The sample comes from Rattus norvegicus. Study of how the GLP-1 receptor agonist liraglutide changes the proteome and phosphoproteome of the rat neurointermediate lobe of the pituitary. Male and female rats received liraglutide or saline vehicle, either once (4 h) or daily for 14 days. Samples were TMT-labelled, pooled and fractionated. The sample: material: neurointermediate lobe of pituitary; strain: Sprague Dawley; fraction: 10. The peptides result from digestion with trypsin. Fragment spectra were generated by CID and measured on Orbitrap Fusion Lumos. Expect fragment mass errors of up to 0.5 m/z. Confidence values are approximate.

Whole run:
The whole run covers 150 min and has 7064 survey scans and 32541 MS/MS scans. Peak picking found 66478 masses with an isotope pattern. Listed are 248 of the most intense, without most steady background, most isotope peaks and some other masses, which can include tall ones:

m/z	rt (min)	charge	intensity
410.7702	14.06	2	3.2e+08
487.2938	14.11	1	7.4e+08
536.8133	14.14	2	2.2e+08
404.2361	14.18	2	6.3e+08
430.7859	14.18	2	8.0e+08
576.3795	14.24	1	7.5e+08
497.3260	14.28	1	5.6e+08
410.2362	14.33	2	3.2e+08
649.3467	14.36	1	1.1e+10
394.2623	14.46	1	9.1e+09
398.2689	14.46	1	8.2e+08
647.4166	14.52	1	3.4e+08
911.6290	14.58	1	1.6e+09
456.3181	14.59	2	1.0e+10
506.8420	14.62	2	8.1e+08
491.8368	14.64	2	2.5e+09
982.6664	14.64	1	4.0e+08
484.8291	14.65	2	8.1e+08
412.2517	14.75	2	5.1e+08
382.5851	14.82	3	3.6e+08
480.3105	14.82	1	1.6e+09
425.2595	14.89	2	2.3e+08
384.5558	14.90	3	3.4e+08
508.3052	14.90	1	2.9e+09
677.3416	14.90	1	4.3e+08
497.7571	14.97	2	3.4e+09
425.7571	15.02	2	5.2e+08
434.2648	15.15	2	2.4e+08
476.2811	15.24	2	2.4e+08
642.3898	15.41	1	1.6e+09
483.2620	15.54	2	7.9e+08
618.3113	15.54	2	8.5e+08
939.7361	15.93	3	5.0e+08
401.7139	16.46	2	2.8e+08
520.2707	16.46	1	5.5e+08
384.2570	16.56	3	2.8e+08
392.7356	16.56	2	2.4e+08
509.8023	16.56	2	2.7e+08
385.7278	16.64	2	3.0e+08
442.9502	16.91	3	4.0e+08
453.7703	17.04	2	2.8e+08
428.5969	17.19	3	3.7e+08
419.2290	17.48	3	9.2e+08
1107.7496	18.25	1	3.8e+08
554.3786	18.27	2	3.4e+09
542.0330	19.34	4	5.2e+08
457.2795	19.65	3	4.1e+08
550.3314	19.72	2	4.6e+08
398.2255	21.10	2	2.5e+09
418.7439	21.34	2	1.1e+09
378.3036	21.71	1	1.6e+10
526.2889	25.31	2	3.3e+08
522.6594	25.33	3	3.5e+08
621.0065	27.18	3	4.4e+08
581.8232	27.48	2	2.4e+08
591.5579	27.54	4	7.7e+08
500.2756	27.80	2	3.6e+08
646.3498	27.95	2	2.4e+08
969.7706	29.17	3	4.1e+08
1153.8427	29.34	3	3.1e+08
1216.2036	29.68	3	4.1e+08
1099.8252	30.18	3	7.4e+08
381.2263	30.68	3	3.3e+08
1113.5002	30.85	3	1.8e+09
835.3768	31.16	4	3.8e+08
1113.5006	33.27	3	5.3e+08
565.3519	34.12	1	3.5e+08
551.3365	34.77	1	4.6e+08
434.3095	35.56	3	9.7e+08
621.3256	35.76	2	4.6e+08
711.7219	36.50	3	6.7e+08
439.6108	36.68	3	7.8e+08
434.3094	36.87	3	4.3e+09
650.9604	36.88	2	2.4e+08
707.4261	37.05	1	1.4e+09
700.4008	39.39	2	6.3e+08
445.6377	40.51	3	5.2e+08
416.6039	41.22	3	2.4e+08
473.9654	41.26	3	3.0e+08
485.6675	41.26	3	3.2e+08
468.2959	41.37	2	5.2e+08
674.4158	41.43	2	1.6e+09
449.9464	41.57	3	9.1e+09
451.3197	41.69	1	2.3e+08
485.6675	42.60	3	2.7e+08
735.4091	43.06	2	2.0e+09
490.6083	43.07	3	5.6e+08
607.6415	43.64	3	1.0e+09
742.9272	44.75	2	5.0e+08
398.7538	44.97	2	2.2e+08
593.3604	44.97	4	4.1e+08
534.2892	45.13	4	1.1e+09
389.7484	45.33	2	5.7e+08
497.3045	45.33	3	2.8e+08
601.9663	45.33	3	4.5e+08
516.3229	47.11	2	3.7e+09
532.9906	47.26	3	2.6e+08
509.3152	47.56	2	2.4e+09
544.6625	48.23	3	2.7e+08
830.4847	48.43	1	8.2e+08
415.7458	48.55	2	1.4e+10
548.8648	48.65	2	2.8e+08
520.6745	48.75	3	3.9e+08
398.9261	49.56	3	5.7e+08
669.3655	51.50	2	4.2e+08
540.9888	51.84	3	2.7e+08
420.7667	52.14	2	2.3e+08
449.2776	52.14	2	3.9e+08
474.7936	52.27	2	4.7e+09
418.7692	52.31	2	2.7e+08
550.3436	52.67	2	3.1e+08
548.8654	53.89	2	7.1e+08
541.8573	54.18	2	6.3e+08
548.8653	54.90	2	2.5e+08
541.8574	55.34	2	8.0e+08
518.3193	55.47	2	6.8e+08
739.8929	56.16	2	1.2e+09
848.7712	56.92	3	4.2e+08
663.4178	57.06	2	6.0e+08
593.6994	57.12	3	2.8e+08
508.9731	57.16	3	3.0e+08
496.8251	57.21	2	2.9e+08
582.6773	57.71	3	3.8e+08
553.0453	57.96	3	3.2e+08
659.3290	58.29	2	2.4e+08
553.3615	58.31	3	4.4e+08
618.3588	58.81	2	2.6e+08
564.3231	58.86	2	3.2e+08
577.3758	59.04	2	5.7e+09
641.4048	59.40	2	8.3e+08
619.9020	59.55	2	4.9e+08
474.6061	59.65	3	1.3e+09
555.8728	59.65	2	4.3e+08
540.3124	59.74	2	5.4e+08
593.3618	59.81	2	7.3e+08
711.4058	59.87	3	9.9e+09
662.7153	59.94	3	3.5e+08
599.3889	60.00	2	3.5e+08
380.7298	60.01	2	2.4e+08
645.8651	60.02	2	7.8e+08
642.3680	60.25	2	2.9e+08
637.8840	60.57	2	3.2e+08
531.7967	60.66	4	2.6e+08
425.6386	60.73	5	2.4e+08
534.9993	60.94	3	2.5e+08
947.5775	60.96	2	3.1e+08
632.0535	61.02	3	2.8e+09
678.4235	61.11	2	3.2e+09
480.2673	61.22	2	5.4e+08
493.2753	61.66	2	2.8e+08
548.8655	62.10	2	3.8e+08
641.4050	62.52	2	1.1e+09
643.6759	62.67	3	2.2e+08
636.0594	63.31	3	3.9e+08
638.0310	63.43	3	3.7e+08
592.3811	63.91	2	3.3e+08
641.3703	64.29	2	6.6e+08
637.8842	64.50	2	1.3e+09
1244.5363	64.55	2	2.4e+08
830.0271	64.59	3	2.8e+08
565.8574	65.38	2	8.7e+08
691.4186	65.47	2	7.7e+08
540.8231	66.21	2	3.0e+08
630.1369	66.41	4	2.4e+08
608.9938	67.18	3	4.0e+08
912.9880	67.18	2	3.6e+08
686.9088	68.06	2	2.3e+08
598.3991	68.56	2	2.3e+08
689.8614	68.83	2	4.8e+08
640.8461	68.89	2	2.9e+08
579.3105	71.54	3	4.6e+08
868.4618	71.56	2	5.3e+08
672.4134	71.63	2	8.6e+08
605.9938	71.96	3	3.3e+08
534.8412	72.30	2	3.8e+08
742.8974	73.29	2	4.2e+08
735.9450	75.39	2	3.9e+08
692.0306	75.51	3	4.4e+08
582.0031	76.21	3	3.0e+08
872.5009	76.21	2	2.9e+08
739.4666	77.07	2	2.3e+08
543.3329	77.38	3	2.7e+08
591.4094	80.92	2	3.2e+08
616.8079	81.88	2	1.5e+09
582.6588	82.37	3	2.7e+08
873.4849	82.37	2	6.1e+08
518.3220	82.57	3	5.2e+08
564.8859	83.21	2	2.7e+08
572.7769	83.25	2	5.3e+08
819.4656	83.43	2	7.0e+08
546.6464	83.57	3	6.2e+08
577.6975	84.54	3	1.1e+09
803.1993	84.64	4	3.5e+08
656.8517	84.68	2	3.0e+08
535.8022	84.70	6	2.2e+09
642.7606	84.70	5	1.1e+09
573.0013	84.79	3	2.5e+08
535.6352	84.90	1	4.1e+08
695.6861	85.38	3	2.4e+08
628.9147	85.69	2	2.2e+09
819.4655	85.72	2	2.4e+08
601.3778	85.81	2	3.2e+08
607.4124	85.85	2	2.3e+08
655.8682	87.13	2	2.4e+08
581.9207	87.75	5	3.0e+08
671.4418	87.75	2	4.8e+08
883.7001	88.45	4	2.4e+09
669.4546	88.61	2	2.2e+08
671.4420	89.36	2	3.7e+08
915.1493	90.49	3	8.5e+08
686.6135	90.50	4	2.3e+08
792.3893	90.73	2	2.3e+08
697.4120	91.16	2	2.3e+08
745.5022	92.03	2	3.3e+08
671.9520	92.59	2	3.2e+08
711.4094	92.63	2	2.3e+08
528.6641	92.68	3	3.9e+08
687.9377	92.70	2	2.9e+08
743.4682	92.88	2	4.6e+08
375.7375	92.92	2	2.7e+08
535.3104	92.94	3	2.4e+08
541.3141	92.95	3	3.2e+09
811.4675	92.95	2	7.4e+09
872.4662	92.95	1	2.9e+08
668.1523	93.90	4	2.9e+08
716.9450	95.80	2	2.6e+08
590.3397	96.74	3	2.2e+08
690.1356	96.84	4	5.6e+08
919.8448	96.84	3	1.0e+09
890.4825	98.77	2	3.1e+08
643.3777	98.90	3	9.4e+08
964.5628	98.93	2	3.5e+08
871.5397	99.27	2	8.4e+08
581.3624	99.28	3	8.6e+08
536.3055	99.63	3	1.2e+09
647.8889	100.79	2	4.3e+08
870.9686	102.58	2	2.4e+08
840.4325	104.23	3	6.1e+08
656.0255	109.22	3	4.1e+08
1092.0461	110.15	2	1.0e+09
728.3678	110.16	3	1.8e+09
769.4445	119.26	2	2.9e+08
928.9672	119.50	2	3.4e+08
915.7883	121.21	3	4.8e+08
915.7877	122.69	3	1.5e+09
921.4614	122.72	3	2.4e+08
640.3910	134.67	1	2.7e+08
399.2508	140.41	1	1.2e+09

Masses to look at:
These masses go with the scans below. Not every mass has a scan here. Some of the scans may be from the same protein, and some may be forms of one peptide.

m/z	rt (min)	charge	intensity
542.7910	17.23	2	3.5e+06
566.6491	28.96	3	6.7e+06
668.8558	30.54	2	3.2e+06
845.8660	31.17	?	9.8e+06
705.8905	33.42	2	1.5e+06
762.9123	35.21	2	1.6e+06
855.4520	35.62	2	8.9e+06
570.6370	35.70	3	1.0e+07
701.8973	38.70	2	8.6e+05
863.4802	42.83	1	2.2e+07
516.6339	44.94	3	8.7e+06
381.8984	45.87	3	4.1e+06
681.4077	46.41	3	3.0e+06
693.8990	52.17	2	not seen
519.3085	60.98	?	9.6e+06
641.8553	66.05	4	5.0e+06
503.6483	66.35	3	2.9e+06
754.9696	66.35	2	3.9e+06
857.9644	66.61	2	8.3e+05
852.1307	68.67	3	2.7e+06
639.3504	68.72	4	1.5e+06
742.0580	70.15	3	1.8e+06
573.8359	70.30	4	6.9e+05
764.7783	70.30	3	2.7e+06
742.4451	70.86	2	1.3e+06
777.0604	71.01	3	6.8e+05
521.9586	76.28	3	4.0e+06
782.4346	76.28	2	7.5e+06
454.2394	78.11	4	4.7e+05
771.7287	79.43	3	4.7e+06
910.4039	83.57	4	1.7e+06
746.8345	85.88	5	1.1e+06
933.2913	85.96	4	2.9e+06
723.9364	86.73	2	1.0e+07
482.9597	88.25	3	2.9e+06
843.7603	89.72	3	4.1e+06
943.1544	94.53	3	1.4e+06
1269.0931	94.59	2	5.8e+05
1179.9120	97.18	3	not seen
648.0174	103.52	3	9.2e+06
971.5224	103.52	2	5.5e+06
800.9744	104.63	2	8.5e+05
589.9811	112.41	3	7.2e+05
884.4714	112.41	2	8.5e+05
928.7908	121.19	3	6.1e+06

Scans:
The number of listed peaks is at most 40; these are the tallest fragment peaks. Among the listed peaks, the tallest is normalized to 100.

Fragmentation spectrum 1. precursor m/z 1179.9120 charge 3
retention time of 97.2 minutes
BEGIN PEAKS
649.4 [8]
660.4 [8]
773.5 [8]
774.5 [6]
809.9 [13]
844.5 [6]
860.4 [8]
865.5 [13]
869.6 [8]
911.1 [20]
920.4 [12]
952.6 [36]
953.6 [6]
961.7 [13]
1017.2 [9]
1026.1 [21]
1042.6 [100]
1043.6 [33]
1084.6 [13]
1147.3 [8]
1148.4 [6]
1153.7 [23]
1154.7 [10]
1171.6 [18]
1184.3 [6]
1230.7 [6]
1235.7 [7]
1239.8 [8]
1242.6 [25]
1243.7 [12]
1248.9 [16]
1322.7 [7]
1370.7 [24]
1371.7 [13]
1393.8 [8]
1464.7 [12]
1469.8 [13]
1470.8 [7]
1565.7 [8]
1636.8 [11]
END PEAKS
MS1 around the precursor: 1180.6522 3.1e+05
Ranking: {"[TMTpro]-C[Carbamidomethyl]LASESPDASAATATTTEVQAEPTALEQLDR": 0.99}
Peak labels: b3+ 649.4, y5+ 660.4, y6+ 773.5, y7+ 844.5, b15-H2O++ 860.4, b5+ 865.5, b15++ 869.6, b16-H2O++ 911.1, b16++ 920.4, b6+ 952.6, b6+ M+1 953.6, b17-H2O++ 961.7, b18-H2O++ 1026.1, y9+ 1042.6, y9+ M+1 1043.6, b19++ 1084.6, y10-H2O+ 1153.7, y10-H2O+ M+1 1154.7, y10+ 1171.6, b21++ 1184.3, b9+ 1235.7, b22-H2O++ 1239.8, y11+ 1242.6, y11+ M+1 1243.7, b22++ 1248.9, b10+ 1322.7, y12+ 1370.7, y12+ M+1 1371.7, b11+ 1393.8, b12+ 1464.7, y13+ 1469.8, y13+ M+1 1470.8, b13+ 1565.7, b14+ 1636.8

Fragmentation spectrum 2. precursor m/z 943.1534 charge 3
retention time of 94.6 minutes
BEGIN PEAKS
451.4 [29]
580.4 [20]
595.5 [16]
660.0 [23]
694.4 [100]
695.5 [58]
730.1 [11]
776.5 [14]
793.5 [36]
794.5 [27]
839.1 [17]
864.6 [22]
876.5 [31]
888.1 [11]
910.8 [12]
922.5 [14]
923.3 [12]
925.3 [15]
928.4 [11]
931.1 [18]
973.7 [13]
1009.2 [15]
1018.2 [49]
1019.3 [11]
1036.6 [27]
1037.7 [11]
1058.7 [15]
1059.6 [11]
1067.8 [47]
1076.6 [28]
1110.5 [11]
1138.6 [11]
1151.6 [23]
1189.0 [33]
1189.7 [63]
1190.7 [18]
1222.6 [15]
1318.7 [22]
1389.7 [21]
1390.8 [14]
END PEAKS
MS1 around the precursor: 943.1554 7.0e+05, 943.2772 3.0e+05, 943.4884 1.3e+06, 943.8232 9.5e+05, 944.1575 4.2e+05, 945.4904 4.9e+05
Ranking: {"[TMTpro]-EQNSLSLLEASEADGDAVNEK[TMTpro]": 0.99}
Peak labels: y1+ 451.4, y2+ 580.4, b8++ 595.5, b9++ 660.0, y3+ 694.4, b11-H2O++ 730.1, y4-NH3+ 776.5, y4+ 793.5, b13++ 839.1, y5+ 864.6, b5+ or y14++ 876.5, b15++ 925.3, b16-H2O++ 973.7, b17-H2O++ 1009.2, b17++ 1018.2, y7+ 1036.6, y7+ M+1 1037.7, b7-H2O+ or b18-H2O++ 1058.7, b18++ 1067.8, b7+ 1076.6, y8+ 1151.6, b20++ 1189.0, b8+ 1189.7, b8+ M+1 1190.7, y9+ 1222.6, b9+ 1318.7, b10+ 1389.7, b10+ M+1 1390.8

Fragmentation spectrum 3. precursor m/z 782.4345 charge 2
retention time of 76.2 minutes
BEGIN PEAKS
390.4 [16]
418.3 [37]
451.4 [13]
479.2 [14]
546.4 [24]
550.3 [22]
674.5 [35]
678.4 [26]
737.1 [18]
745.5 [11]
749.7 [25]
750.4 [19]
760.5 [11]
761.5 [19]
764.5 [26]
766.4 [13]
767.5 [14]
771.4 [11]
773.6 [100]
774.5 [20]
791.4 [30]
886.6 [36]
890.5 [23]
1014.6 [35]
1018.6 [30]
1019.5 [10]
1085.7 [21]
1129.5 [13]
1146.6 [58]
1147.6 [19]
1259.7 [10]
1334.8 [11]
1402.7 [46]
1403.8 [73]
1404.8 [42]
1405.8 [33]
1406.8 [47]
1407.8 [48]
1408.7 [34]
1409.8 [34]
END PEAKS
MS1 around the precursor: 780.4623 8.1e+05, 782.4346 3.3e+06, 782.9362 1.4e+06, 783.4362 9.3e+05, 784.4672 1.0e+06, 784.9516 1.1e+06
Ranking: {"[TMTpro]-LQQVLQAGC[Carbamidomethyl]SR": 0.99}
Peak labels: a1+ 390.4, b1+ 418.3, y4+ 479.2, b2+ 546.4, y5+ 550.3, b3+ 674.5, y6+ 678.4, a4+ 745.5, y7+ 791.4, b5+ 886.6, y8+ 890.5, b6+ 1014.6, y9+ 1018.6, y9+ M+1 1019.5, b7+ 1085.7, y10-NH3+ 1129.5, y10+ 1146.6, y10+ M+1 1147.6

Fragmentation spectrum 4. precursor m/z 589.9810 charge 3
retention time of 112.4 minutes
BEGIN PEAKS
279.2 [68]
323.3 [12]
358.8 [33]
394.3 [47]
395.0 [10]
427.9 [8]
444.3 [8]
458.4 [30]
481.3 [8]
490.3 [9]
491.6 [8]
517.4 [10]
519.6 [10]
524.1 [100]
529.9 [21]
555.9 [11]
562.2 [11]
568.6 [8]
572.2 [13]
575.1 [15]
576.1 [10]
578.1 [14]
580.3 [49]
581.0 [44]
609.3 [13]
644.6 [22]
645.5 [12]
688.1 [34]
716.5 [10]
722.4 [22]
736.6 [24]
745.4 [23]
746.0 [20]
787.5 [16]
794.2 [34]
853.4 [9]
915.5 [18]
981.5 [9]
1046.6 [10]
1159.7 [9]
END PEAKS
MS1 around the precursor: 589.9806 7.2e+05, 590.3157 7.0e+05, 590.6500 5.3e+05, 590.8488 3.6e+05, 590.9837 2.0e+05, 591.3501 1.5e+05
Ranking: {"[TMTpro]-LVQAAQMLQSDPY": 0.99}
Peak labels: y2+ 279.2, b3++ 323.3, b4++ 358.8, y3+ 394.3, b6++ 458.4, y4+ 481.3, b2+ 517.4, b7++ 524.1, b8++ 580.3, y5+ 609.3, b9++ 644.6, b10++ 688.1, b4+ 716.5, y6+ 722.4, b11-H2O++ 736.6, b11++ 745.4, b5+ 787.5, b12++ 794.2, y7+ 853.4, b6+ 915.5, y8+ 981.5, b7+ 1046.6, b8+ 1159.7

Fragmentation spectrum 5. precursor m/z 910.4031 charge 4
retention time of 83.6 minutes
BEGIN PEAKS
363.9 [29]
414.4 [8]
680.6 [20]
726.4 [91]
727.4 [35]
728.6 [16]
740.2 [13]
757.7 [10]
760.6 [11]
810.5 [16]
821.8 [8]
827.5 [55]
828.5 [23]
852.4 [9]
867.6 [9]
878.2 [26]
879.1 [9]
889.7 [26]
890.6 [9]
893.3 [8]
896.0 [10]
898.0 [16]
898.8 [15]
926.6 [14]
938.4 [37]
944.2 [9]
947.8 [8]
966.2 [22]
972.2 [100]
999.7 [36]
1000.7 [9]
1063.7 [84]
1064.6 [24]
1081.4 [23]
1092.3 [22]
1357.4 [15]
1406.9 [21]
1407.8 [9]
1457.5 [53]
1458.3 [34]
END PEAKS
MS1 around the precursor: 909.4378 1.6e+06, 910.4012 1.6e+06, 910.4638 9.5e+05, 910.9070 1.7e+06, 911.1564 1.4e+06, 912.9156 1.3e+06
Ranking: {"[TMTpro]-GHC[Carbamidomethyl]QEGLC[Carbamidomethyl]IC[Carbamidomethyl]EEGYQGPDC[Carbamidomethyl]SAVTPPEDLR": 0.90}
Peak labels: y6++ 363.9, y7++ 414.4, b9++ or y12++ 680.6, y6+ 726.4, y6+ M+1 727.4, y14++ 757.7, b10++ 760.6, y7-NH3+ 810.5, y15++ 821.8, y7+ 827.5, y7+ M+1 828.5, b12++ 889.7, y8+ 926.6, b14++ 999.7, b15++ 1063.7, b16++ 1092.3, b21++ 1357.4, b22++ 1406.9, b23++ 1457.5

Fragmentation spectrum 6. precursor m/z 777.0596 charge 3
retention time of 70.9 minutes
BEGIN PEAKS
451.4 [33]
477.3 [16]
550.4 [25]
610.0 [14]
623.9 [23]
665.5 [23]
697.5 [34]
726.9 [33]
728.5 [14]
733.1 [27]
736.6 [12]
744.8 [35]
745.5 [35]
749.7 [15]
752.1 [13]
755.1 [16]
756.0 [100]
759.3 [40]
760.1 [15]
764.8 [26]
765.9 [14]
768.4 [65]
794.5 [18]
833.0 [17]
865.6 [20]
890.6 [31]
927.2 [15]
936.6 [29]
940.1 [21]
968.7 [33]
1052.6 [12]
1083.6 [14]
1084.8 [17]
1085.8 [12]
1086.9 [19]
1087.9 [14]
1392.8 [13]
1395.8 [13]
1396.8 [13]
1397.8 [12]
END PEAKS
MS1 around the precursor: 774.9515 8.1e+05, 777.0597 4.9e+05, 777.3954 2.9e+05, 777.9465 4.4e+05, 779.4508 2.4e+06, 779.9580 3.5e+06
Ranking: {"[TMTpro]-GN[Deamidated]AM[Oxidation]VEEGHFAAEDVK[TMTpro]": 0.95}
Peak labels: y1+ 451.4, b2+ 477.3, y2+ 550.4, b9++ 623.9, y3+ 665.5, b10++ 697.5, b11++ 733.1, b12++ or y11++ 768.4, y4+ 794.5, b13++ 833.0, y5+ 865.6, b14++ 890.6, y14++ 927.2, y6+ 936.6, b15++ 940.1, b7+ 1052.6, y7+ 1083.6

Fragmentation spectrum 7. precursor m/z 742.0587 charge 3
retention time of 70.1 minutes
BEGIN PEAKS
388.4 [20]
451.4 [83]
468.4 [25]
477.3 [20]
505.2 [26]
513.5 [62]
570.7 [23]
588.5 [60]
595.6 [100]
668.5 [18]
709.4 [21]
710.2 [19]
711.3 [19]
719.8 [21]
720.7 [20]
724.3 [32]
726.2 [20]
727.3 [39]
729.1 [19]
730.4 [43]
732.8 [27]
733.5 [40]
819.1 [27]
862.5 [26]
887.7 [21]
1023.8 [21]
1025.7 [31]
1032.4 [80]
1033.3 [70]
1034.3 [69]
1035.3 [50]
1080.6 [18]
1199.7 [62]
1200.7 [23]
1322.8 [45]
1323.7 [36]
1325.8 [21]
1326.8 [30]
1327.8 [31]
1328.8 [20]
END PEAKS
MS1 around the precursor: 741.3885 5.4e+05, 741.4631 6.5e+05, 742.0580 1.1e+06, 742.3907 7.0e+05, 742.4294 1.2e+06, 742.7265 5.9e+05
Ranking: {"[TMTpro]-TVYTTTLDYNC[Carbamidomethyl]HK[TMTpro]": 0.99}
Peak labels: y1+ 451.4, a2+ or b6-H2O++ 477.3, b2+ 505.2, y5++ 513.5, y6++ 570.7, y2+ 588.5, b3+ 668.5, y3-H2O+ or b10-H2O++ 730.4, b11++ 819.1, y4+ 862.5, b12++ 887.7, y5+ 1025.7, b8+ 1199.7, b8+ M+1 1200.7

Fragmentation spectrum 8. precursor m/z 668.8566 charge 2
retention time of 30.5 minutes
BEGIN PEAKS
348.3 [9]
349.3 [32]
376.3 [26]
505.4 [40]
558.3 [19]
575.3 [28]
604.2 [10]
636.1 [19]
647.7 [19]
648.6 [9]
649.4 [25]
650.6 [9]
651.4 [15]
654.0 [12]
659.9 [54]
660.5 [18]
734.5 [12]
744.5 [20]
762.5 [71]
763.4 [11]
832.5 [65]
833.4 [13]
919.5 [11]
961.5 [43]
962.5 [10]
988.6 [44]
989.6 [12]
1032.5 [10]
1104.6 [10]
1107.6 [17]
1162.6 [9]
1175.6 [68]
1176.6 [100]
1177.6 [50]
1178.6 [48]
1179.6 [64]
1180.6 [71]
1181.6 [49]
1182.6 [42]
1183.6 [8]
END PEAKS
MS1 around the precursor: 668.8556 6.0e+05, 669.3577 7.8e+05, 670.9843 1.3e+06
Ranking: {"[TMTpro]-AEGSLPESSR": 0.99}
Peak labels: a1+ 348.3, y3+ 349.3, b1+ 376.3, b2+ 505.4, y5-NH3+ 558.3, y5+ 575.3, b4+ 649.4, p-H2O++ 659.9, a5+ 734.5, b5-H2O+ 744.5, b5+ 762.5, b5+ M+1 763.4, y8+ 832.5, y8+ M+1 833.4, y9+ 961.5, y9+ M+1 962.5, b7+ 988.6, b7+ M+1 989.6, b9+ 1162.6

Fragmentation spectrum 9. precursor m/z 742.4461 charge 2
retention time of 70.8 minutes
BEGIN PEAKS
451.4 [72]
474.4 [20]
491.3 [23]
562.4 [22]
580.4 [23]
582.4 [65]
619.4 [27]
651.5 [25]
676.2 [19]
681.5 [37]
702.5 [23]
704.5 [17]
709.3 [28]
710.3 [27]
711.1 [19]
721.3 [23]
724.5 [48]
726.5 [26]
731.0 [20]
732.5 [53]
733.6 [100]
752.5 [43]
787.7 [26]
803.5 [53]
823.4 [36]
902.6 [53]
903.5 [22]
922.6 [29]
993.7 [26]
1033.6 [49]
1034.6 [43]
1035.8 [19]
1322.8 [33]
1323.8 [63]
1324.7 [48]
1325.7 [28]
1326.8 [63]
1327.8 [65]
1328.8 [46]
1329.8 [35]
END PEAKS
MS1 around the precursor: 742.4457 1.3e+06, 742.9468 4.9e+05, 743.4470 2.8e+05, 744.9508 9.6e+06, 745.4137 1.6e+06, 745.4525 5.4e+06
Ranking: {"[TMTpro]-GEAGIAVMK[TMTpro]": 0.99}
Peak labels: y1+ 451.4, b2+ 491.3, b3+ 562.4, y2+ 582.4, b4+ 619.4, y3+ 681.5, a5+ 704.5, b5+ 732.5, p-H2O++ 733.6, y4+ 752.5, b6+ 803.5, b7+ 902.6, b7+ M+1 903.5, y6+ 922.6, y7+ 993.7, b8+ 1033.6

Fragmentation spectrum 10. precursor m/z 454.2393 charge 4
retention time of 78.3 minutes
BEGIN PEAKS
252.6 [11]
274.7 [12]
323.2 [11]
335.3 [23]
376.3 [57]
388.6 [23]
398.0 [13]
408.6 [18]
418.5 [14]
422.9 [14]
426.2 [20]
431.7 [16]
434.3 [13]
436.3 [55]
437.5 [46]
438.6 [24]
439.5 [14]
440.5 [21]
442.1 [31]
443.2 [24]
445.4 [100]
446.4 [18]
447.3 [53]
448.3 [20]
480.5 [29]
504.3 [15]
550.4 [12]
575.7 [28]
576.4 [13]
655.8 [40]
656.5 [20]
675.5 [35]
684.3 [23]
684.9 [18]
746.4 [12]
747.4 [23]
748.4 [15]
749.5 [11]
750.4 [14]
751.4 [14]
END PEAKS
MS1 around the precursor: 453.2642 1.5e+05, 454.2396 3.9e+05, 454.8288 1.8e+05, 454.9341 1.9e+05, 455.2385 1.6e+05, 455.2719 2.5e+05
Ranking: not identified

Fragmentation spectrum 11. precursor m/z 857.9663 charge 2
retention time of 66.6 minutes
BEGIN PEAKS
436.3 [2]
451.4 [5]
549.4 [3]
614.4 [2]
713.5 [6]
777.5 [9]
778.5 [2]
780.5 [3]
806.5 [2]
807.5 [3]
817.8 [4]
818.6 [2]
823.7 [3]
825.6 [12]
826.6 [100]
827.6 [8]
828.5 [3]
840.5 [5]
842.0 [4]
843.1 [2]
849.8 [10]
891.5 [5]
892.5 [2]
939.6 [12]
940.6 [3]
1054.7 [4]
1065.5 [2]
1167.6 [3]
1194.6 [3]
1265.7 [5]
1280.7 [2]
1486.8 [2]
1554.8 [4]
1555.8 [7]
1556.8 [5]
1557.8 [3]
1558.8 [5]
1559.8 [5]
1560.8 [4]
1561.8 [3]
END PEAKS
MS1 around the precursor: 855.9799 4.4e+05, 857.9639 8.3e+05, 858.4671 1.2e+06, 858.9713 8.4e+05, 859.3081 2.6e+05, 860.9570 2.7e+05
Ranking: {"[TMTpro]-MLQEEEEAK[TMTpro]": 0.80}
Peak labels: b1+ 436.3, y1+ 451.4, b2+ 549.4, y4+ 780.5, b4+ 806.5, y5-H2O+ 891.5

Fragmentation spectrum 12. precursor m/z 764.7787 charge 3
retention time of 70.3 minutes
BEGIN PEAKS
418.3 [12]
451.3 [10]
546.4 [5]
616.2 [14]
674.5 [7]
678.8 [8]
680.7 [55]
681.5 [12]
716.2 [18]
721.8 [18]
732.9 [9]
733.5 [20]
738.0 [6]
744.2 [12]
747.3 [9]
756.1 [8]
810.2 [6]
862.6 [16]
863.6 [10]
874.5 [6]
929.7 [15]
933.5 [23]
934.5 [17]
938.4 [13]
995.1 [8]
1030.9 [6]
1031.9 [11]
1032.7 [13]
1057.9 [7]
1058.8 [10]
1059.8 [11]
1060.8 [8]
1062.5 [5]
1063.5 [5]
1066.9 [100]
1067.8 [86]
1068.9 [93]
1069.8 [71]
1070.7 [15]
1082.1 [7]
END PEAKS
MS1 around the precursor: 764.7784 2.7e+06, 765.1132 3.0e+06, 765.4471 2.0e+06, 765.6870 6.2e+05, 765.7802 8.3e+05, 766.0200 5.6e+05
Ranking: {"[TMTpro]-LQQSGDELVRPGASVK[TMTpro]": 0.99}
Peak labels: b1+ 418.3, y1+ 451.3, b2+ 546.4, y9++ 616.2, b3+ 674.5, y10++ 680.7, b10++ 716.2, a4+ 733.5, y11++ 738.0, y13++ 810.2, y6+ 862.6, y6+ M+1 863.6, y14++ 874.5, b6+ 933.5, b6+ M+1 934.5, y15++ 938.4, b7+ 1062.5

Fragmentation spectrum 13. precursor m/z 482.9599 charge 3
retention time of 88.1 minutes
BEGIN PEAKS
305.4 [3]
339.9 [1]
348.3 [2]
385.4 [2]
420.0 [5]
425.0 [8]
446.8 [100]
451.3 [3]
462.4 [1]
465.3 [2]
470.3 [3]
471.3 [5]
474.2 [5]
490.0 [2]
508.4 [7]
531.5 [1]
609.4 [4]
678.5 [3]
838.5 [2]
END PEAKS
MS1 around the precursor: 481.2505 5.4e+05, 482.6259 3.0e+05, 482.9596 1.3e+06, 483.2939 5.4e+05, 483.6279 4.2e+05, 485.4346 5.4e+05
Ranking: {"[TMTpro]-LLFC[Carbamidomethyl]TGK[TMTpro]": 0.55, "[TMTpro]-LIFC[Carbamidomethyl]TGK[TMTpro]": 0.30}
Leucine and isoleucine cannot be told apart here.
Peak labels for the first candidate: y3++ 305.4, y4++ 385.4, b4++ 420.0, y1+ 451.3, b5++ 470.3, y2+ 508.4, b2+ 531.5, y3+ 609.4, b3+ 678.5, b4+ 838.5

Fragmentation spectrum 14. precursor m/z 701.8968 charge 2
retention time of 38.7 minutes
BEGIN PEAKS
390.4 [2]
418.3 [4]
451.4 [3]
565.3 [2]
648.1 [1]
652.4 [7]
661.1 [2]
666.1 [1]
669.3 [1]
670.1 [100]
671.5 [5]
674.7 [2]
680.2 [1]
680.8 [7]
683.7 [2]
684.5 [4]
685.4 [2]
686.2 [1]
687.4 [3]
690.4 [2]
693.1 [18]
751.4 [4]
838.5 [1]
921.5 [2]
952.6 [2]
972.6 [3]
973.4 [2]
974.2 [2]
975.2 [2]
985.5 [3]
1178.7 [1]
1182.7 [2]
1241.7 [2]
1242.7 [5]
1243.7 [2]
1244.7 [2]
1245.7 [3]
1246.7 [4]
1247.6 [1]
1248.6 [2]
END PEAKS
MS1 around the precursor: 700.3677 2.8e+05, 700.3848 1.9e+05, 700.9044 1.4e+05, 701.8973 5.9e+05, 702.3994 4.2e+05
Ranking: {"[TMTpro]-IM[Oxidation]ADNSK[TMTpro]": 0.95}
Peak labels: a1+ 390.4, b1+ 418.3, y1+ 451.4, y3+ 652.4, p-H2O++ 693.1, b4+ 751.4, y6+ 985.5

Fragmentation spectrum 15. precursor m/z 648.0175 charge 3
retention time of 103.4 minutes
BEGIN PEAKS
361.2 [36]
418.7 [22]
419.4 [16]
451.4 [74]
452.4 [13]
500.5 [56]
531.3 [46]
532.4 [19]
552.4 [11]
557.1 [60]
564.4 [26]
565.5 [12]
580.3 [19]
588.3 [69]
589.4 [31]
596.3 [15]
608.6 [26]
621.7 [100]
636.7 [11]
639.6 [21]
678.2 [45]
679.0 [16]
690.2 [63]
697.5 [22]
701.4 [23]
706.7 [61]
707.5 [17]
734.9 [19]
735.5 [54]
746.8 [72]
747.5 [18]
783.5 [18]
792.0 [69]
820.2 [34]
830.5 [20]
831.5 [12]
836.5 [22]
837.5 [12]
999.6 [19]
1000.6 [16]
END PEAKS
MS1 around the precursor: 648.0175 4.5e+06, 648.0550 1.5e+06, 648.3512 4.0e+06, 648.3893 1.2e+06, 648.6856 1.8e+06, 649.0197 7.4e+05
Ranking: {"[TMTpro]-AFQNAYLELGGLGER": 0.99}
Peak labels: y3+ 361.2, y5+ 531.3, y5+ M+1 532.4, b7++ 557.1, y6+ 588.3, b8++ 621.7, b9++ 678.2, b10-H2O++ 697.5, y7+ 701.4, b10++ 706.7, b11++ 734.9, b4-H2O+ 747.5, b13++ 820.2, y8+ 830.5, y8+ M+1 831.5, b5+ 836.5, b5+ M+1 837.5, b6+ 999.6

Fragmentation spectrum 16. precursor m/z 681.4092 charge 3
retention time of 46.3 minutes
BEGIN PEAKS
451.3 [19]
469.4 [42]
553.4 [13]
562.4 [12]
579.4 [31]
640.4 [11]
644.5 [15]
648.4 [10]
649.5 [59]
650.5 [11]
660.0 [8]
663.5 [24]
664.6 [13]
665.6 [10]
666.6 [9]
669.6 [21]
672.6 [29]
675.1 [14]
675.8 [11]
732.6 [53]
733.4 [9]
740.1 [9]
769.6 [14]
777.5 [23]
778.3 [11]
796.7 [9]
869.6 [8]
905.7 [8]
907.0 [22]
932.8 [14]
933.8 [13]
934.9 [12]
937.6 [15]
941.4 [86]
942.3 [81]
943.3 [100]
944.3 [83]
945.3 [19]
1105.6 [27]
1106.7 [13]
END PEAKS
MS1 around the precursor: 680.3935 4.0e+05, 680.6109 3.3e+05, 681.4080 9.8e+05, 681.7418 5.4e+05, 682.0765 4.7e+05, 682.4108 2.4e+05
Ranking: {"[TMTpro]-SLK[TMTpro]PANEDQK[TMTpro]": 0.75, "[TMTpro]-IVSLLAGFGETAQK[TMTpro]": 0.05}
The evidence is split between these peptides.
Peak labels for the first candidate: y1+ 451.3, y5++ or b3++ 469.4, y7++ or b5++ 553.4, y2-NH3+ 562.4, y2+ 579.4, b7++ 675.1, p-H2O+++ 675.8, b8++ 732.6, y8++ 769.6, b9++ 796.7, y5+ or b3+ 937.6, y7+ or b5+ 1105.6

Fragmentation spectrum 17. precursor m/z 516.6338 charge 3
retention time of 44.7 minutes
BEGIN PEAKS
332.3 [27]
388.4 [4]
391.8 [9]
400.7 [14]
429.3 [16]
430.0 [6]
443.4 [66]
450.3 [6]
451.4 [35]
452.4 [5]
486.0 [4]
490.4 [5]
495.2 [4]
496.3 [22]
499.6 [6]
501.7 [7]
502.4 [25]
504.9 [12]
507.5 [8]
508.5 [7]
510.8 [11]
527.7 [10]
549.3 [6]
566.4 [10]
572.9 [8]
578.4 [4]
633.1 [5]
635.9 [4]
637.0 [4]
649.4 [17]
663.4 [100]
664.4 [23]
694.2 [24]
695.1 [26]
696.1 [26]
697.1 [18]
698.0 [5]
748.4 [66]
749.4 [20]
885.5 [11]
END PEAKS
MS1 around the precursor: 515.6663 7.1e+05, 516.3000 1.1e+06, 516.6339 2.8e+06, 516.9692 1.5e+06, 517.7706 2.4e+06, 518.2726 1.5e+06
Ranking: {"[TMTpro]-C[Carbamidomethyl]LAVHPDK[TMTpro]": 0.99}
Peak labels: y3++ 332.3, y4-H2O++ 391.8, y4++ 400.7, b5++ 443.4, y5++ 450.3, y1+ 451.4, y1+ M+1 452.4, y6++ 486.0, p-H2O+++ 510.8, y2+ 566.4, b2+ 578.4, b3+ 649.4, y3+ 663.4, y3+ M+1 664.4, b4+ 748.4, b4+ M+1 749.4, b5+ 885.5

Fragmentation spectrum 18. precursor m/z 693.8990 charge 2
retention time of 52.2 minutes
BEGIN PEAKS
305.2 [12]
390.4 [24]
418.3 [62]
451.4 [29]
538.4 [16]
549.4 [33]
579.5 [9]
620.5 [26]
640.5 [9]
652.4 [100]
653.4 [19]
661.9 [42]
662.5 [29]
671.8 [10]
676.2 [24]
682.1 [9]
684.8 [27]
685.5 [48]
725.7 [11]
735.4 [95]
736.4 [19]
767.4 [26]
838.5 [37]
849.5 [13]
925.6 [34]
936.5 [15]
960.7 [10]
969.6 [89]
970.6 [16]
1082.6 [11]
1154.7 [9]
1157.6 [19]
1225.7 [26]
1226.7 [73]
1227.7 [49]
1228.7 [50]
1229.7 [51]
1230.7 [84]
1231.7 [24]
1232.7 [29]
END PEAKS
Against scan 14, this peptide measures about 16.00 Da lighter. Recurring here: scan 14's b1+, y1+ and y3+. Moved by the same mass: scan 14's b4+ to 735.4, y6+ to 969.6.
Ranking: {"[TMTpro]-IMADNSK[TMTpro]": 0.99}
Peak labels: a1+ 390.4, b1+ 418.3, y1+ 451.4, y2+ 538.4, b2+ 549.4, b3+ 620.5, y3+ 652.4, y3+ M+1 653.4, p-H2O++ 684.8, b4+ 735.4, b4+ M+1 736.4, y4+ 767.4, y5+ 838.5, b5+ 849.5, b6+ 936.5, y6+ 969.6, y6+ M+1 970.6

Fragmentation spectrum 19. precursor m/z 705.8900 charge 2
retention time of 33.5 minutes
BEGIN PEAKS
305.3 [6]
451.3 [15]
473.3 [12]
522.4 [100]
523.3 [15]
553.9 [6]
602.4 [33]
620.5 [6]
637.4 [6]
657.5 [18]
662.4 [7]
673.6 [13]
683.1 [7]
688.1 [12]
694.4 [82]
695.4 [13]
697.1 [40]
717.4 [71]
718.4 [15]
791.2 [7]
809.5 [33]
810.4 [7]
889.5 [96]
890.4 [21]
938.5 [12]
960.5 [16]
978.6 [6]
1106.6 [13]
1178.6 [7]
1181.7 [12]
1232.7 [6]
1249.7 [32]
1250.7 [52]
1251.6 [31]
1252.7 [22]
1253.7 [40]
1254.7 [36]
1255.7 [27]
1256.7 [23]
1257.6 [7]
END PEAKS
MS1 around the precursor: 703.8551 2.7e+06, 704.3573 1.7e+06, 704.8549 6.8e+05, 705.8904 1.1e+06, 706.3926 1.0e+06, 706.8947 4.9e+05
Ranking: {"[TMTpro]-PAEDGDAK[TMTpro]": 0.99}
Peak labels: y1+ 451.3, b2+ 473.3, y2+ 522.4, y2+ M+1 523.3, b3+ 602.4, y3-NH3+ 620.5, y3+ 637.4, y4+ 694.4, y4+ M+1 695.4, p-H2O++ 697.1, b4+ 717.4, b4+ M+1 718.4, y5+ 809.5, y5+ M+1 810.4, b6+ 889.5, b6+ M+1 890.4, y6+ 938.5, b7+ 960.5

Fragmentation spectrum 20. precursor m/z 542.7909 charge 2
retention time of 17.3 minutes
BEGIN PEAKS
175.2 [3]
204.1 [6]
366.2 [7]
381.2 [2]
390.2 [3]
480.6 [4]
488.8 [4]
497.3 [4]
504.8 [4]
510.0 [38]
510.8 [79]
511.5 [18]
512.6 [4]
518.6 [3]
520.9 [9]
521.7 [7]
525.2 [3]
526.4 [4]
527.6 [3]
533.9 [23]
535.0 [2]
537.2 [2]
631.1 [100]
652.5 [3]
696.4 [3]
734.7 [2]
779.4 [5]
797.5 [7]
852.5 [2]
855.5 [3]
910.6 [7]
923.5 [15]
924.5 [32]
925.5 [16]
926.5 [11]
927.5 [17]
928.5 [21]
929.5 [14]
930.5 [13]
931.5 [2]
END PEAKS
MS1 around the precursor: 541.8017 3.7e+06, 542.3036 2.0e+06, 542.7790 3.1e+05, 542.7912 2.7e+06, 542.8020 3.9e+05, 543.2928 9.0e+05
Ranking: {"[TMTpro]-GSC[Carbamidomethyl]STIR": 0.90}
Peak labels: y1+ 175.2, p-H2O++ 533.9, b4+ 696.4, b5-H2O+ 779.4, b5+ 797.5, b6+ 910.6

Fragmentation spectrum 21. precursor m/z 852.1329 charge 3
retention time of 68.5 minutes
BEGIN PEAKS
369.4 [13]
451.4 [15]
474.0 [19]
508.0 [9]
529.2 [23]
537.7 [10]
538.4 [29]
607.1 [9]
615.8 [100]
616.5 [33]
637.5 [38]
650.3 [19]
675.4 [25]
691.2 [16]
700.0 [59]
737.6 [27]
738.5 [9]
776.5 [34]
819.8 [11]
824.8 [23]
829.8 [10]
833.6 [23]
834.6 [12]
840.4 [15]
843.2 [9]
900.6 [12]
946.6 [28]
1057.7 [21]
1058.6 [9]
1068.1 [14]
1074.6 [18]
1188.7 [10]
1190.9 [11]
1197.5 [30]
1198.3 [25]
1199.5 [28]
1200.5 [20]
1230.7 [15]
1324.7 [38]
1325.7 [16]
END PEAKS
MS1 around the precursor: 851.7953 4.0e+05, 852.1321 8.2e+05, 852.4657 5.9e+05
Ranking: {"[TMTpro]-K[TMTpro]YNTDC[Trioxidation]VQGLTHSK[TMTpro]": 0.90}
Peak labels: b1++ 369.4, y1+ 451.4, y6++ 474.0, b3++ 508.0, y7++ 537.7, y2+ 538.4, b5++ 615.8, y3+ 675.4, b1+ 737.6, b1+ M+1 738.5, y4+ 776.5, b9++ 833.6, b2+ 900.6, y6+ 946.6, y7-NH3+ 1057.7, y7-NH3+ M+1 1058.6, y7+ 1074.6, b5+ 1230.7, y9+ 1324.7, y9+ M+1 1325.7

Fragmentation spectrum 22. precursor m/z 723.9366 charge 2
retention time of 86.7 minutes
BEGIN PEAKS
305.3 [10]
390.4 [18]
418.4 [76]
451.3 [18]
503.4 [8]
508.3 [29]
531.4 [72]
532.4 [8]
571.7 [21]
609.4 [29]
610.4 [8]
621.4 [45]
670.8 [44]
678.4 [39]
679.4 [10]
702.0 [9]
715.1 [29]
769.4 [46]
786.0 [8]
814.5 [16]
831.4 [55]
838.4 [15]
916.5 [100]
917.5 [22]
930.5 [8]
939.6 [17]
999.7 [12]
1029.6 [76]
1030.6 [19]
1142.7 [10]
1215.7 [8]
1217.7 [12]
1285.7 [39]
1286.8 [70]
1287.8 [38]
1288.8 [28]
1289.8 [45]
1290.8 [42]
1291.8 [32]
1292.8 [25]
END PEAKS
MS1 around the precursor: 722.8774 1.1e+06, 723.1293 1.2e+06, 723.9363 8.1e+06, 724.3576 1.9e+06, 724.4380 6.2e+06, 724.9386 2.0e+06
Ranking: {"[TMTpro]-LLFC[Carbamidomethyl]TGK[TMTpro]": 0.65, "[TMTpro]-LIFC[Carbamidomethyl]TGK[TMTpro]": 0.35}
Leucine and isoleucine cannot be told apart here.
Peak labels for the first candidate: a1+ 390.4, b1+ 418.4, y1+ 451.3, a2+ 503.4, y2+ 508.3, b2+ 531.4, b2+ M+1 532.4, y3+ 609.4, y3+ M+1 610.4, b3+ 678.4, b3+ M+1 679.4, p-H2O++ 715.1, y4+ 769.4, b4+ 838.4, y5+ 916.5, y5+ M+1 917.5, b5+ 939.6, y6+ 1029.6, y6+ M+1 1030.6

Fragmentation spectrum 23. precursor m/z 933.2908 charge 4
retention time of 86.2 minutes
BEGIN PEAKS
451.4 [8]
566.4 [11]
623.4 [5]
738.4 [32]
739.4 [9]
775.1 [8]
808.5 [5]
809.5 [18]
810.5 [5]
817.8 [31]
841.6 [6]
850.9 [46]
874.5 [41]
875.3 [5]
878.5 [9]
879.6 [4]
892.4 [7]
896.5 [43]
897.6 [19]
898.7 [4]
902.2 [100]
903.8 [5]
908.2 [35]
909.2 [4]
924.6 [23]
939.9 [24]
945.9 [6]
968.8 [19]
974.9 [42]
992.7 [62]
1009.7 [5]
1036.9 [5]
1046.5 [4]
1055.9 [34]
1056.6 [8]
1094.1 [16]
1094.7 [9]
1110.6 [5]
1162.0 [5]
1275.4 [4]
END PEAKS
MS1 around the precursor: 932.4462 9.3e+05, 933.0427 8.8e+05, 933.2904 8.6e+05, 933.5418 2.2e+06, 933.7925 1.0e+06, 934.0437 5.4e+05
Ranking: {"[TMTpro]-K[TMTpro]QSK[TMTpro]PVTTPEEIAQVATISAN[Deamidated]GDK[TMTpro]": 0.98}
Peak labels: y1+ 451.4, y2+ 566.4, y3+ 623.4, y4+ 738.4, y4+ M+1 739.4, y5+ 809.5, y5+ M+1 810.5, b14+++ 817.8, b7++ 841.6, b15+++ 850.9, b16+++ 874.5, y6-H2O+ 878.5, y6+ 896.5, y6+ M+1 897.6, b17+++ 908.2, a3+ 924.6, y16++ or b19+++ 974.9, y7+ 1009.7, b22+++ 1055.9, b23+++ 1094.1, y8+ 1110.6, b13++ 1162.0, b15++ 1275.4

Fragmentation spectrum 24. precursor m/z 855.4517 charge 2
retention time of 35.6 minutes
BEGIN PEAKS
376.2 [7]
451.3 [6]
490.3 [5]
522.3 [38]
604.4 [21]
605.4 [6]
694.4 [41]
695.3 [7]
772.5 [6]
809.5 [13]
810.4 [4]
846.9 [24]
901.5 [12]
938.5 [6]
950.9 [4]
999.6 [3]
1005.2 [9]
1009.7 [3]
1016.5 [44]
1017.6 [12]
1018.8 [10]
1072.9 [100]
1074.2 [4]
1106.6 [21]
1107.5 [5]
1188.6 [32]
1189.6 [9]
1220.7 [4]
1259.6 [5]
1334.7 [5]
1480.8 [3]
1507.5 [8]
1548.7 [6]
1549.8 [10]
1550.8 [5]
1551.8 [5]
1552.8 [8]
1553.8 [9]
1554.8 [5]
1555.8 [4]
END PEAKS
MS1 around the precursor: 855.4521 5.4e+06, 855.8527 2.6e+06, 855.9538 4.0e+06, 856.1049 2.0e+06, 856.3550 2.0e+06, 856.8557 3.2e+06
Against scan 19, the neutral mass is about 299.12 Da heavier. The peaks in common include that scan's y1+, y2+, y4+, y5+ and y6+. Moved by the same mass: scan 19's b2+ to 772.5 (b5+ here), b3+ to 901.5 (b6+ here), b4+ to 1016.5 (b7+ here), b6+ to 1188.6 (b9+ here), b7+ to 1259.6 (b10+ here).
Ranking: {"[TMTpro]-ANNPAEDGDAK[TMTpro]": 0.99}
Peak labels: b1+ 376.2, y1+ 451.3, b2+ 490.3, y2+ 522.3, b3+ 604.4, b3+ M+1 605.4, y4+ 694.4, y4+ M+1 695.3, b5+ 772.5, y5+ 809.5, y5+ M+1 810.4, b6+ 901.5, y6+ 938.5, b7-NH3+ 999.6, y7+ 1009.7, b7+ 1016.5, b7+ M+1 1017.6, y8+ 1106.6, y8+ M+1 1107.5, b9+ 1188.6, b9+ M+1 1189.6, y9+ 1220.7, b10+ 1259.6, y10+ 1334.7

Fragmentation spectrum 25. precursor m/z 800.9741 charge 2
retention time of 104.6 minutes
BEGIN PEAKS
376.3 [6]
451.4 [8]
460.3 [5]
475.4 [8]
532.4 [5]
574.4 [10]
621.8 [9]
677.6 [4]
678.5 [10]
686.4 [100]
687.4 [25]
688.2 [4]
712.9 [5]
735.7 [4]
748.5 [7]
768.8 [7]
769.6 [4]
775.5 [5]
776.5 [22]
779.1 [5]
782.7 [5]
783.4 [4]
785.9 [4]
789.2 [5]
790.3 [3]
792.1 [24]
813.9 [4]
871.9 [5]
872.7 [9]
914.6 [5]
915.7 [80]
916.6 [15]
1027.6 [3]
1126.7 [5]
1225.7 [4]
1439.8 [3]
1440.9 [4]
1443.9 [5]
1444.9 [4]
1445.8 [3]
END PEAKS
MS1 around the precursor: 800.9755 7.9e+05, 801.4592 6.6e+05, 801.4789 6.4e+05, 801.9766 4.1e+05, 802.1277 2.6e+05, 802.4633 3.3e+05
Ranking: {"[TMTpro]-AVVILDPEWVR": 0.99}
Peak labels: b1+ 376.3, y3+ 460.3, b2+ 475.4, b3+ 574.4, y5+ 686.4, y5+ M+1 687.4, b5-H2O+ 782.7, y6-H2O+ 783.4, p-H2O++ 792.1, y7+ 914.6, b6+ 915.7, b6+ M+1 916.6, y8+ 1027.6, y9+ 1126.7, y10+ 1225.7

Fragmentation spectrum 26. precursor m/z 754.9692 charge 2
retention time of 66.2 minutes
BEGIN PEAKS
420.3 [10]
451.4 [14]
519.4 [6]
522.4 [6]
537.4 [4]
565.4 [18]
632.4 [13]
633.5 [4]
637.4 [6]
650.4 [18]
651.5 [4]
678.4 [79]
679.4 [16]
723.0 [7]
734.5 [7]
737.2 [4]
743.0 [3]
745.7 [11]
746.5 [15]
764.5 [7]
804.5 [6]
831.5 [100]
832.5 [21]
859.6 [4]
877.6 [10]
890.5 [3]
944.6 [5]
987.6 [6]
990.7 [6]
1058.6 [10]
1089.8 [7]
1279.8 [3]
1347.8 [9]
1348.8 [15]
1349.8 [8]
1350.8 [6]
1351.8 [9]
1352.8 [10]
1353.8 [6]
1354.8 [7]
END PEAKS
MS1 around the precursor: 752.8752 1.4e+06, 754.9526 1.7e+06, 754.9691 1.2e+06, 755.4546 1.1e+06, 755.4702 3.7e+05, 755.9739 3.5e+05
Ranking: {"[TMTpro]-DVIINQAK[TMTpro]": 0.99}
Peak labels: b1+ 420.3, y1+ 451.4, b2+ 519.4, y2+ 522.4, b3+ 632.4, y3+ 650.4, y3+ M+1 651.5, b4+ 745.7, y4+ 764.5, a5+ 831.5, b5+ 859.6, y5+ 877.6, b6+ 987.6, y6+ 990.7, b7+ 1058.6, y7+ 1089.8

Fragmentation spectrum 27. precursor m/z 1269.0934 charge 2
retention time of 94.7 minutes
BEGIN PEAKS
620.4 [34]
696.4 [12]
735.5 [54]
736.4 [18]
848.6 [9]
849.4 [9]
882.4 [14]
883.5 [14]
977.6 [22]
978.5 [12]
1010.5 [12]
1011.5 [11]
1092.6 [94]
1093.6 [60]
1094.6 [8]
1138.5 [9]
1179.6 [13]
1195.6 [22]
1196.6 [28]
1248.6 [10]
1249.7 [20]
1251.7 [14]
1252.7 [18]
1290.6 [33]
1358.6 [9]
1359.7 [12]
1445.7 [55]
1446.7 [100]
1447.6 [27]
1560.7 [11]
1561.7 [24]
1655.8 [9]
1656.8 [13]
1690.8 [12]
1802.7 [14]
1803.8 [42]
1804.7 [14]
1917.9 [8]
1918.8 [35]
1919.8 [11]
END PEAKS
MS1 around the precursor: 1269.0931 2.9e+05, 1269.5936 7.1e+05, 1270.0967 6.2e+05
Ranking: {"[TMTpro]-TVN[Deamidated]DLEDSYGQQWTYEQR": 0.95}
Peak labels: b3+ 620.4, y5+ 696.4, b4+ 735.5, b4+ M+1 736.4, b5+ 848.6, y6+ 882.4, b6+ 977.6, b6+ M+1 978.5, y7+ 1010.5, b7+ 1092.6, b7+ M+1 1093.6, y8+ 1138.5, b8+ 1179.6, y9+ 1195.6, y10+ 1358.6, y11+ 1445.7, y12+ 1560.7, b12+ 1655.8, y14+ 1802.7, y15+ 1917.9

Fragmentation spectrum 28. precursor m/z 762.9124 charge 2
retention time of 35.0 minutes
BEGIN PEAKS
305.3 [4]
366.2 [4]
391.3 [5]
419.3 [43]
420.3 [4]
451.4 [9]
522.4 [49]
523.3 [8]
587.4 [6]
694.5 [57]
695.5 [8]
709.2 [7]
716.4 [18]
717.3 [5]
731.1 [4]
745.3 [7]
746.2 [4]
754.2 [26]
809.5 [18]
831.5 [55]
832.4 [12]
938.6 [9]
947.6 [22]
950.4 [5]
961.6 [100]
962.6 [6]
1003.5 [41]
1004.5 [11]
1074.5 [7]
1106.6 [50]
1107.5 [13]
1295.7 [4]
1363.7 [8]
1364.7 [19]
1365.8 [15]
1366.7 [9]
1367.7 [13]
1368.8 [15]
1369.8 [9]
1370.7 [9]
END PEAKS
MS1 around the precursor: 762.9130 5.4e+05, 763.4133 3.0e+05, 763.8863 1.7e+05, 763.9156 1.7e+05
Compared with scan 19, this peptide measures about 114.04 Da heavier. The peaks in common include that scan's y1+, y2+, y4+, y5+ and y6+. Shifted by that mass: that scan's b2+ to 587.4 (b3+ here), b3+ to 716.4 (b4+ here), b4+ to 831.5 (b5+ here), b6+ to 1003.5 (b7+ here), b7+ to 1074.5 (b8+ here).
Ranking: {"[TMTpro]-NPAEDGDAK[TMTpro]": 0.99}
Peak labels: a1+ 391.3, b1+ 419.3, b1+ M+1 420.3, y1+ 451.4, y2+ 522.4, y2+ M+1 523.3, b3+ 587.4, y4+ 694.5, y4+ M+1 695.5, b4+ 716.4, b4+ M+1 717.3, p-H2O++ 754.2, y5+ 809.5, b5+ 831.5, b5+ M+1 832.4, y6+ 938.6, b7+ 1003.5, b7+ M+1 1004.5, b8+ 1074.5, y8+ 1106.6, y8+ M+1 1107.5

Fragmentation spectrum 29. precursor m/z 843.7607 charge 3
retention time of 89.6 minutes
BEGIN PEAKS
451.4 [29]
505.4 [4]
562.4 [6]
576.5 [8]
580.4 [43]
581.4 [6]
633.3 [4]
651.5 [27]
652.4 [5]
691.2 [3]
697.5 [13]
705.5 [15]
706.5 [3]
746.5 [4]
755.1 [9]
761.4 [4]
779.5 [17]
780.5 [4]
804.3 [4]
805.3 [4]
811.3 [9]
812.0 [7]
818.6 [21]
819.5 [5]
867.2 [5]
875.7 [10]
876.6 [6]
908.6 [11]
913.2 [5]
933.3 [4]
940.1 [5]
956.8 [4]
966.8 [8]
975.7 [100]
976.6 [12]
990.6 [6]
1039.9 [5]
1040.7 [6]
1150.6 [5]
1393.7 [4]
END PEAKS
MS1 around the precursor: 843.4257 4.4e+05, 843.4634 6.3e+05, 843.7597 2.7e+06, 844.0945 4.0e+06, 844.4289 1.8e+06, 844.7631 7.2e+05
Ranking: {"[TMTpro]-SLAELGDC[Carbamidomethyl]NEDLEQAEK[TMTpro]": 0.99}
Peak labels: y1+ 451.4, b2+ 505.4, y2-H2O+ 562.4, b3+ 576.5, y2+ 580.4, y2+ M+1 581.4, y3+ 651.5, y3+ M+1 652.4, b10++ 697.5, b4+ 705.5, b4+ M+1 706.5, b11++ 755.1, y4+ 779.5, y4+ M+1 780.5, b12++ 811.3, b5+ 818.6, b5+ M+1 819.5, b13++ or b6+ 875.7, y5+ 908.6, y13++ 913.2, b14++ 940.1, b15++ 975.7, b7+ 990.6, b8+ 1150.6, b10+ 1393.7

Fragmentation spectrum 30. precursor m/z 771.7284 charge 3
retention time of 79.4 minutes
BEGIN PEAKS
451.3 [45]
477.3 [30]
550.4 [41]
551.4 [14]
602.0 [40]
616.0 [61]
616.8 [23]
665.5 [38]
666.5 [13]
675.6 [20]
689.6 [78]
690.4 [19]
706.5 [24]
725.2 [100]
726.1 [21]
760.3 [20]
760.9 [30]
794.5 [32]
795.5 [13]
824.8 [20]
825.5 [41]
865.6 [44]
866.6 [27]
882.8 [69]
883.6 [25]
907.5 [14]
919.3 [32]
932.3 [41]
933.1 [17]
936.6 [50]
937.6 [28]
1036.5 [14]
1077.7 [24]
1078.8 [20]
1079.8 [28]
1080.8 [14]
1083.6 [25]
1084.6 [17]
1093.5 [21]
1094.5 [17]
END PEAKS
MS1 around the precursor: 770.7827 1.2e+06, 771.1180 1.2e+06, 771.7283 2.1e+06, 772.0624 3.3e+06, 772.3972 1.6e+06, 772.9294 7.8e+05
Against scan 6, this peptide measures about 15.99 Da lighter. The peaks in common include scan 6's b2+, y1+, y2+, y3+, y4+, y5+, y6+ and y7+. Moved by the same mass, divided by the ion's charge: that scan's b7+ to 1036.5, b9++ to 616.0, b10++ to 689.6, b11++ to 725.2, b13++ to 824.8.
Ranking: {"[TMTpro]-GN[Deamidated]AMVEEGHFAAEDVK[TMTpro]": 0.95}
Peak labels: y1+ 451.3, b2+ 477.3, y2+ 550.4, y2+ M+1 551.4, b9++ 616.0, y3+ 665.5, y3+ M+1 666.5, b10++ 689.6, b11++ 725.2, y4+ 794.5, y4+ M+1 795.5, b13++ 824.8, y5+ 865.6, y5+ M+1 866.6, b14++ 882.8, b6+ 907.5, y14++ 919.3, b15++ 932.3, y6+ 936.6, y6+ M+1 937.6, b7+ 1036.5, y7+ 1083.6, y7+ M+1 1084.6, b8+ 1093.5, b8+ M+1 1094.5

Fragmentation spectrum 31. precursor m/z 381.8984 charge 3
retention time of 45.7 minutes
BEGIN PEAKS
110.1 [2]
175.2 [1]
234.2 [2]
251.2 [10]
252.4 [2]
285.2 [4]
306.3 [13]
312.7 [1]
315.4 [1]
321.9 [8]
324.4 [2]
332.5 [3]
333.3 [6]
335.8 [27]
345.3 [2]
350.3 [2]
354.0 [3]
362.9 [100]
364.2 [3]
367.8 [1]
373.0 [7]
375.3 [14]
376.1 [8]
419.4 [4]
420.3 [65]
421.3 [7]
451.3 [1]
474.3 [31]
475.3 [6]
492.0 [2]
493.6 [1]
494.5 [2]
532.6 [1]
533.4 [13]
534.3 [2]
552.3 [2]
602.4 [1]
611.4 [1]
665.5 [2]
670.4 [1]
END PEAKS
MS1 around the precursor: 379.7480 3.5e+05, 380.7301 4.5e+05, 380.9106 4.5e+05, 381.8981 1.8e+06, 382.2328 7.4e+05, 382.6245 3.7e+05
Ranking: {"[TMTpro]-DLHVSLR": 0.99}
Peak labels: y5++ 306.3, b3++ 335.8, y6++ 362.9, y3+ 375.3, b1+ 420.3, b1+ M+1 421.3, y4+ 474.3, y4+ M+1 475.3, b2+ 533.4, b2+ M+1 534.3

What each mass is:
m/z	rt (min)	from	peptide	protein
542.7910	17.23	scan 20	[TMTpro]-GSC[Carbamidomethyl]STIR	Rsl1d1
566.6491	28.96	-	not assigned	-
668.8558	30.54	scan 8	[TMTpro]-AEGSLPESSR	Ace
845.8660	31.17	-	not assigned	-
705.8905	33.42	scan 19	[TMTpro]-PAEDGDAK[TMTpro]	Hmgn2
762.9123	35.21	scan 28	[TMTpro]-NPAEDGDAK[TMTpro]	Hmgn2
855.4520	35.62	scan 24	[TMTpro]-ANNPAEDGDAK[TMTpro]	Hmgn2
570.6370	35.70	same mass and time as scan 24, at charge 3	[TMTpro]-ANNPAEDGDAK[TMTpro]	Hmgn2
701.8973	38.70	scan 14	[TMTpro]-IM[Oxidation]ADNSK[TMTpro]	Eci1
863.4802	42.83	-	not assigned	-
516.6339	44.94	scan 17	[TMTpro]-C[Carbamidomethyl]LAVHPDK[TMTpro]	Eml4
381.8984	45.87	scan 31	[TMTpro]-DLHVSLR	Ace
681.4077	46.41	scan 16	[TMTpro]-SLK[TMTpro]PANEDQK[TMTpro] (uncertain)	Hspd1, if the peptide is right
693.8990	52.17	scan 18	[TMTpro]-IMADNSK[TMTpro]	Eci1
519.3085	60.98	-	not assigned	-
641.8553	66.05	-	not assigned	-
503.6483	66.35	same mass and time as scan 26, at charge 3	[TMTpro]-DVIINQAK[TMTpro]	Eml4
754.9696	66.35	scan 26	[TMTpro]-DVIINQAK[TMTpro]	Eml4
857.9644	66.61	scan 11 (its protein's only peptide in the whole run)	[TMTpro]-MLQEEEEAK[TMTpro] (uncertain)	Cracd, if the peptide is right (rests on one peptide)
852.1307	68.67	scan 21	[TMTpro]-K[TMTpro]YNTDC[Trioxidation]VQGLTHSK[TMTpro]	Atp1a3
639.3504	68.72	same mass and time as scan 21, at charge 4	[TMTpro]-K[TMTpro]YNTDC[Trioxidation]VQGLTHSK[TMTpro]	Atp1a3
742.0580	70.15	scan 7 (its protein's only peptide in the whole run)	[TMTpro]-TVYTTTLDYNC[Carbamidomethyl]HK[TMTpro]	Rflnb (rests on one peptide)
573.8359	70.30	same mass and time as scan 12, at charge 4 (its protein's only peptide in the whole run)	[TMTpro]-LQQSGDELVRPGASVK[TMTpro]	Ig-like domain-containing protein (A0ABK0LPY2) (rests on one peptide)
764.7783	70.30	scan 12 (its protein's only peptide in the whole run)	[TMTpro]-LQQSGDELVRPGASVK[TMTpro]	Ig-like domain-containing protein (A0ABK0LPY2) (rests on one peptide)
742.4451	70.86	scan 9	[TMTpro]-GEAGIAVMK[TMTpro]	Eci1
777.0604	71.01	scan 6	[TMTpro]-GN[Deamidated]AM[Oxidation]VEEGHFAAEDVK[TMTpro]	Sptan1
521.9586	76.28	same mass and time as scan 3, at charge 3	[TMTpro]-LQQVLQAGC[Carbamidomethyl]SR	Ace
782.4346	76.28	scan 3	[TMTpro]-LQQVLQAGC[Carbamidomethyl]SR	Ace
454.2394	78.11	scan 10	not assigned	-
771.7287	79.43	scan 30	[TMTpro]-GN[Deamidated]AMVEEGHFAAEDVK[TMTpro]	Sptan1
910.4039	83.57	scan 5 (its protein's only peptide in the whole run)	[TMTpro]-GHC[Carbamidomethyl]QEGLC[Carbamidomethyl]IC[Carbamidomethyl]EEGYQGPDC[Carbamidomethyl]SAVTPPEDLR	Tnr (rests on one peptide)
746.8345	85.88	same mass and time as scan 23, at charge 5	[TMTpro]-K[TMTpro]QSK[TMTpro]PVTTPEEIAQVATISAN[Deamidated]GDK[TMTpro]	Hspd1
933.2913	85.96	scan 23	[TMTpro]-K[TMTpro]QSK[TMTpro]PVTTPEEIAQVATISAN[Deamidated]GDK[TMTpro]	Hspd1
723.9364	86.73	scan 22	[TMTpro]-LLFC[Carbamidomethyl]TGK[TMTpro] (I or L uncertain)	Ogdh (or a close relative)
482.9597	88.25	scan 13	[TMTpro]-LLFC[Carbamidomethyl]TGK[TMTpro] (I or L uncertain)	Ogdh (or a close relative)
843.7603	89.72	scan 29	[TMTpro]-SLAELGDC[Carbamidomethyl]NEDLEQAEK[TMTpro]	Spon1
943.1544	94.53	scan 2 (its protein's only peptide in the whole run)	[TMTpro]-EQNSLSLLEASEADGDAVNEK[TMTpro]	SR-rich protein (A1KXG1) (rests on one peptide)
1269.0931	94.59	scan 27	[TMTpro]-TVN[Deamidated]DLEDSYGQQWTYEQR	Atp1a3
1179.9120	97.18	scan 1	[TMTpro]-C[Carbamidomethyl]LASESPDASAATATTTEVQAEPTALEQLDR	Rsl1d1
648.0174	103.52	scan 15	[TMTpro]-AFQNAYLELGGLGER	Atp1a3 (or a close relative)
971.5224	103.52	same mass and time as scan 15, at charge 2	[TMTpro]-AFQNAYLELGGLGER	Atp1a3 (or a close relative)
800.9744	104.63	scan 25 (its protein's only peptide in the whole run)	[TMTpro]-AVVILDPEWVR	Fcgr3a (rests on one peptide)
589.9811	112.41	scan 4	[TMTpro]-LVQAAQMLQSDPY	Vcl
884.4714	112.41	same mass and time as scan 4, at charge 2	[TMTpro]-LVQAAQMLQSDPY	Vcl
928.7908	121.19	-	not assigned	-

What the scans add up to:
- Scans 1 and 20: 2 peptides of Ribosomal L1 domain-containing protein 1 (Rsl1d1, A0A0G2JY68). These scans cover residues 8-38 and 212-218 of its 458 residues.
- Scans 3, 8 and 31: 3 peptides of Angiotensin-converting enzyme (Ace, P47820). These scans cover residues 409-415, 575-585 and 1239-1248 of its 1313 residues.
- Scans 9, 14 and 18: 2 peptides of Enoyl-CoA delta isomerase 1, mitochondrial (Eci1, P23965). These scans cover residues 40-48 and 152-158 of its 289 residues.
- Scans 15, 21 and 27: 3 peptides of Sodium/potassium-transporting ATPase subunit alpha-3 (Atp1a3, P06687). These scans cover residues 44-57, 527-541 and 884-901 of its 1013 residues. 1 of the peptides could also come from a close relative.
- Scans 17 and 26: 2 peptides of Echinoderm microtubule-associated protein-like 4 (Eml4, A0A0G2K2Z0). These scans cover residues 217-224 and 325-332 of its 979 residues.
- Scans 19, 24 and 28: 3 peptides of Non-histone chromosomal protein HMG-17 (Hmgn2, P18437). These scans cover residues 66-76 of its 90 residues.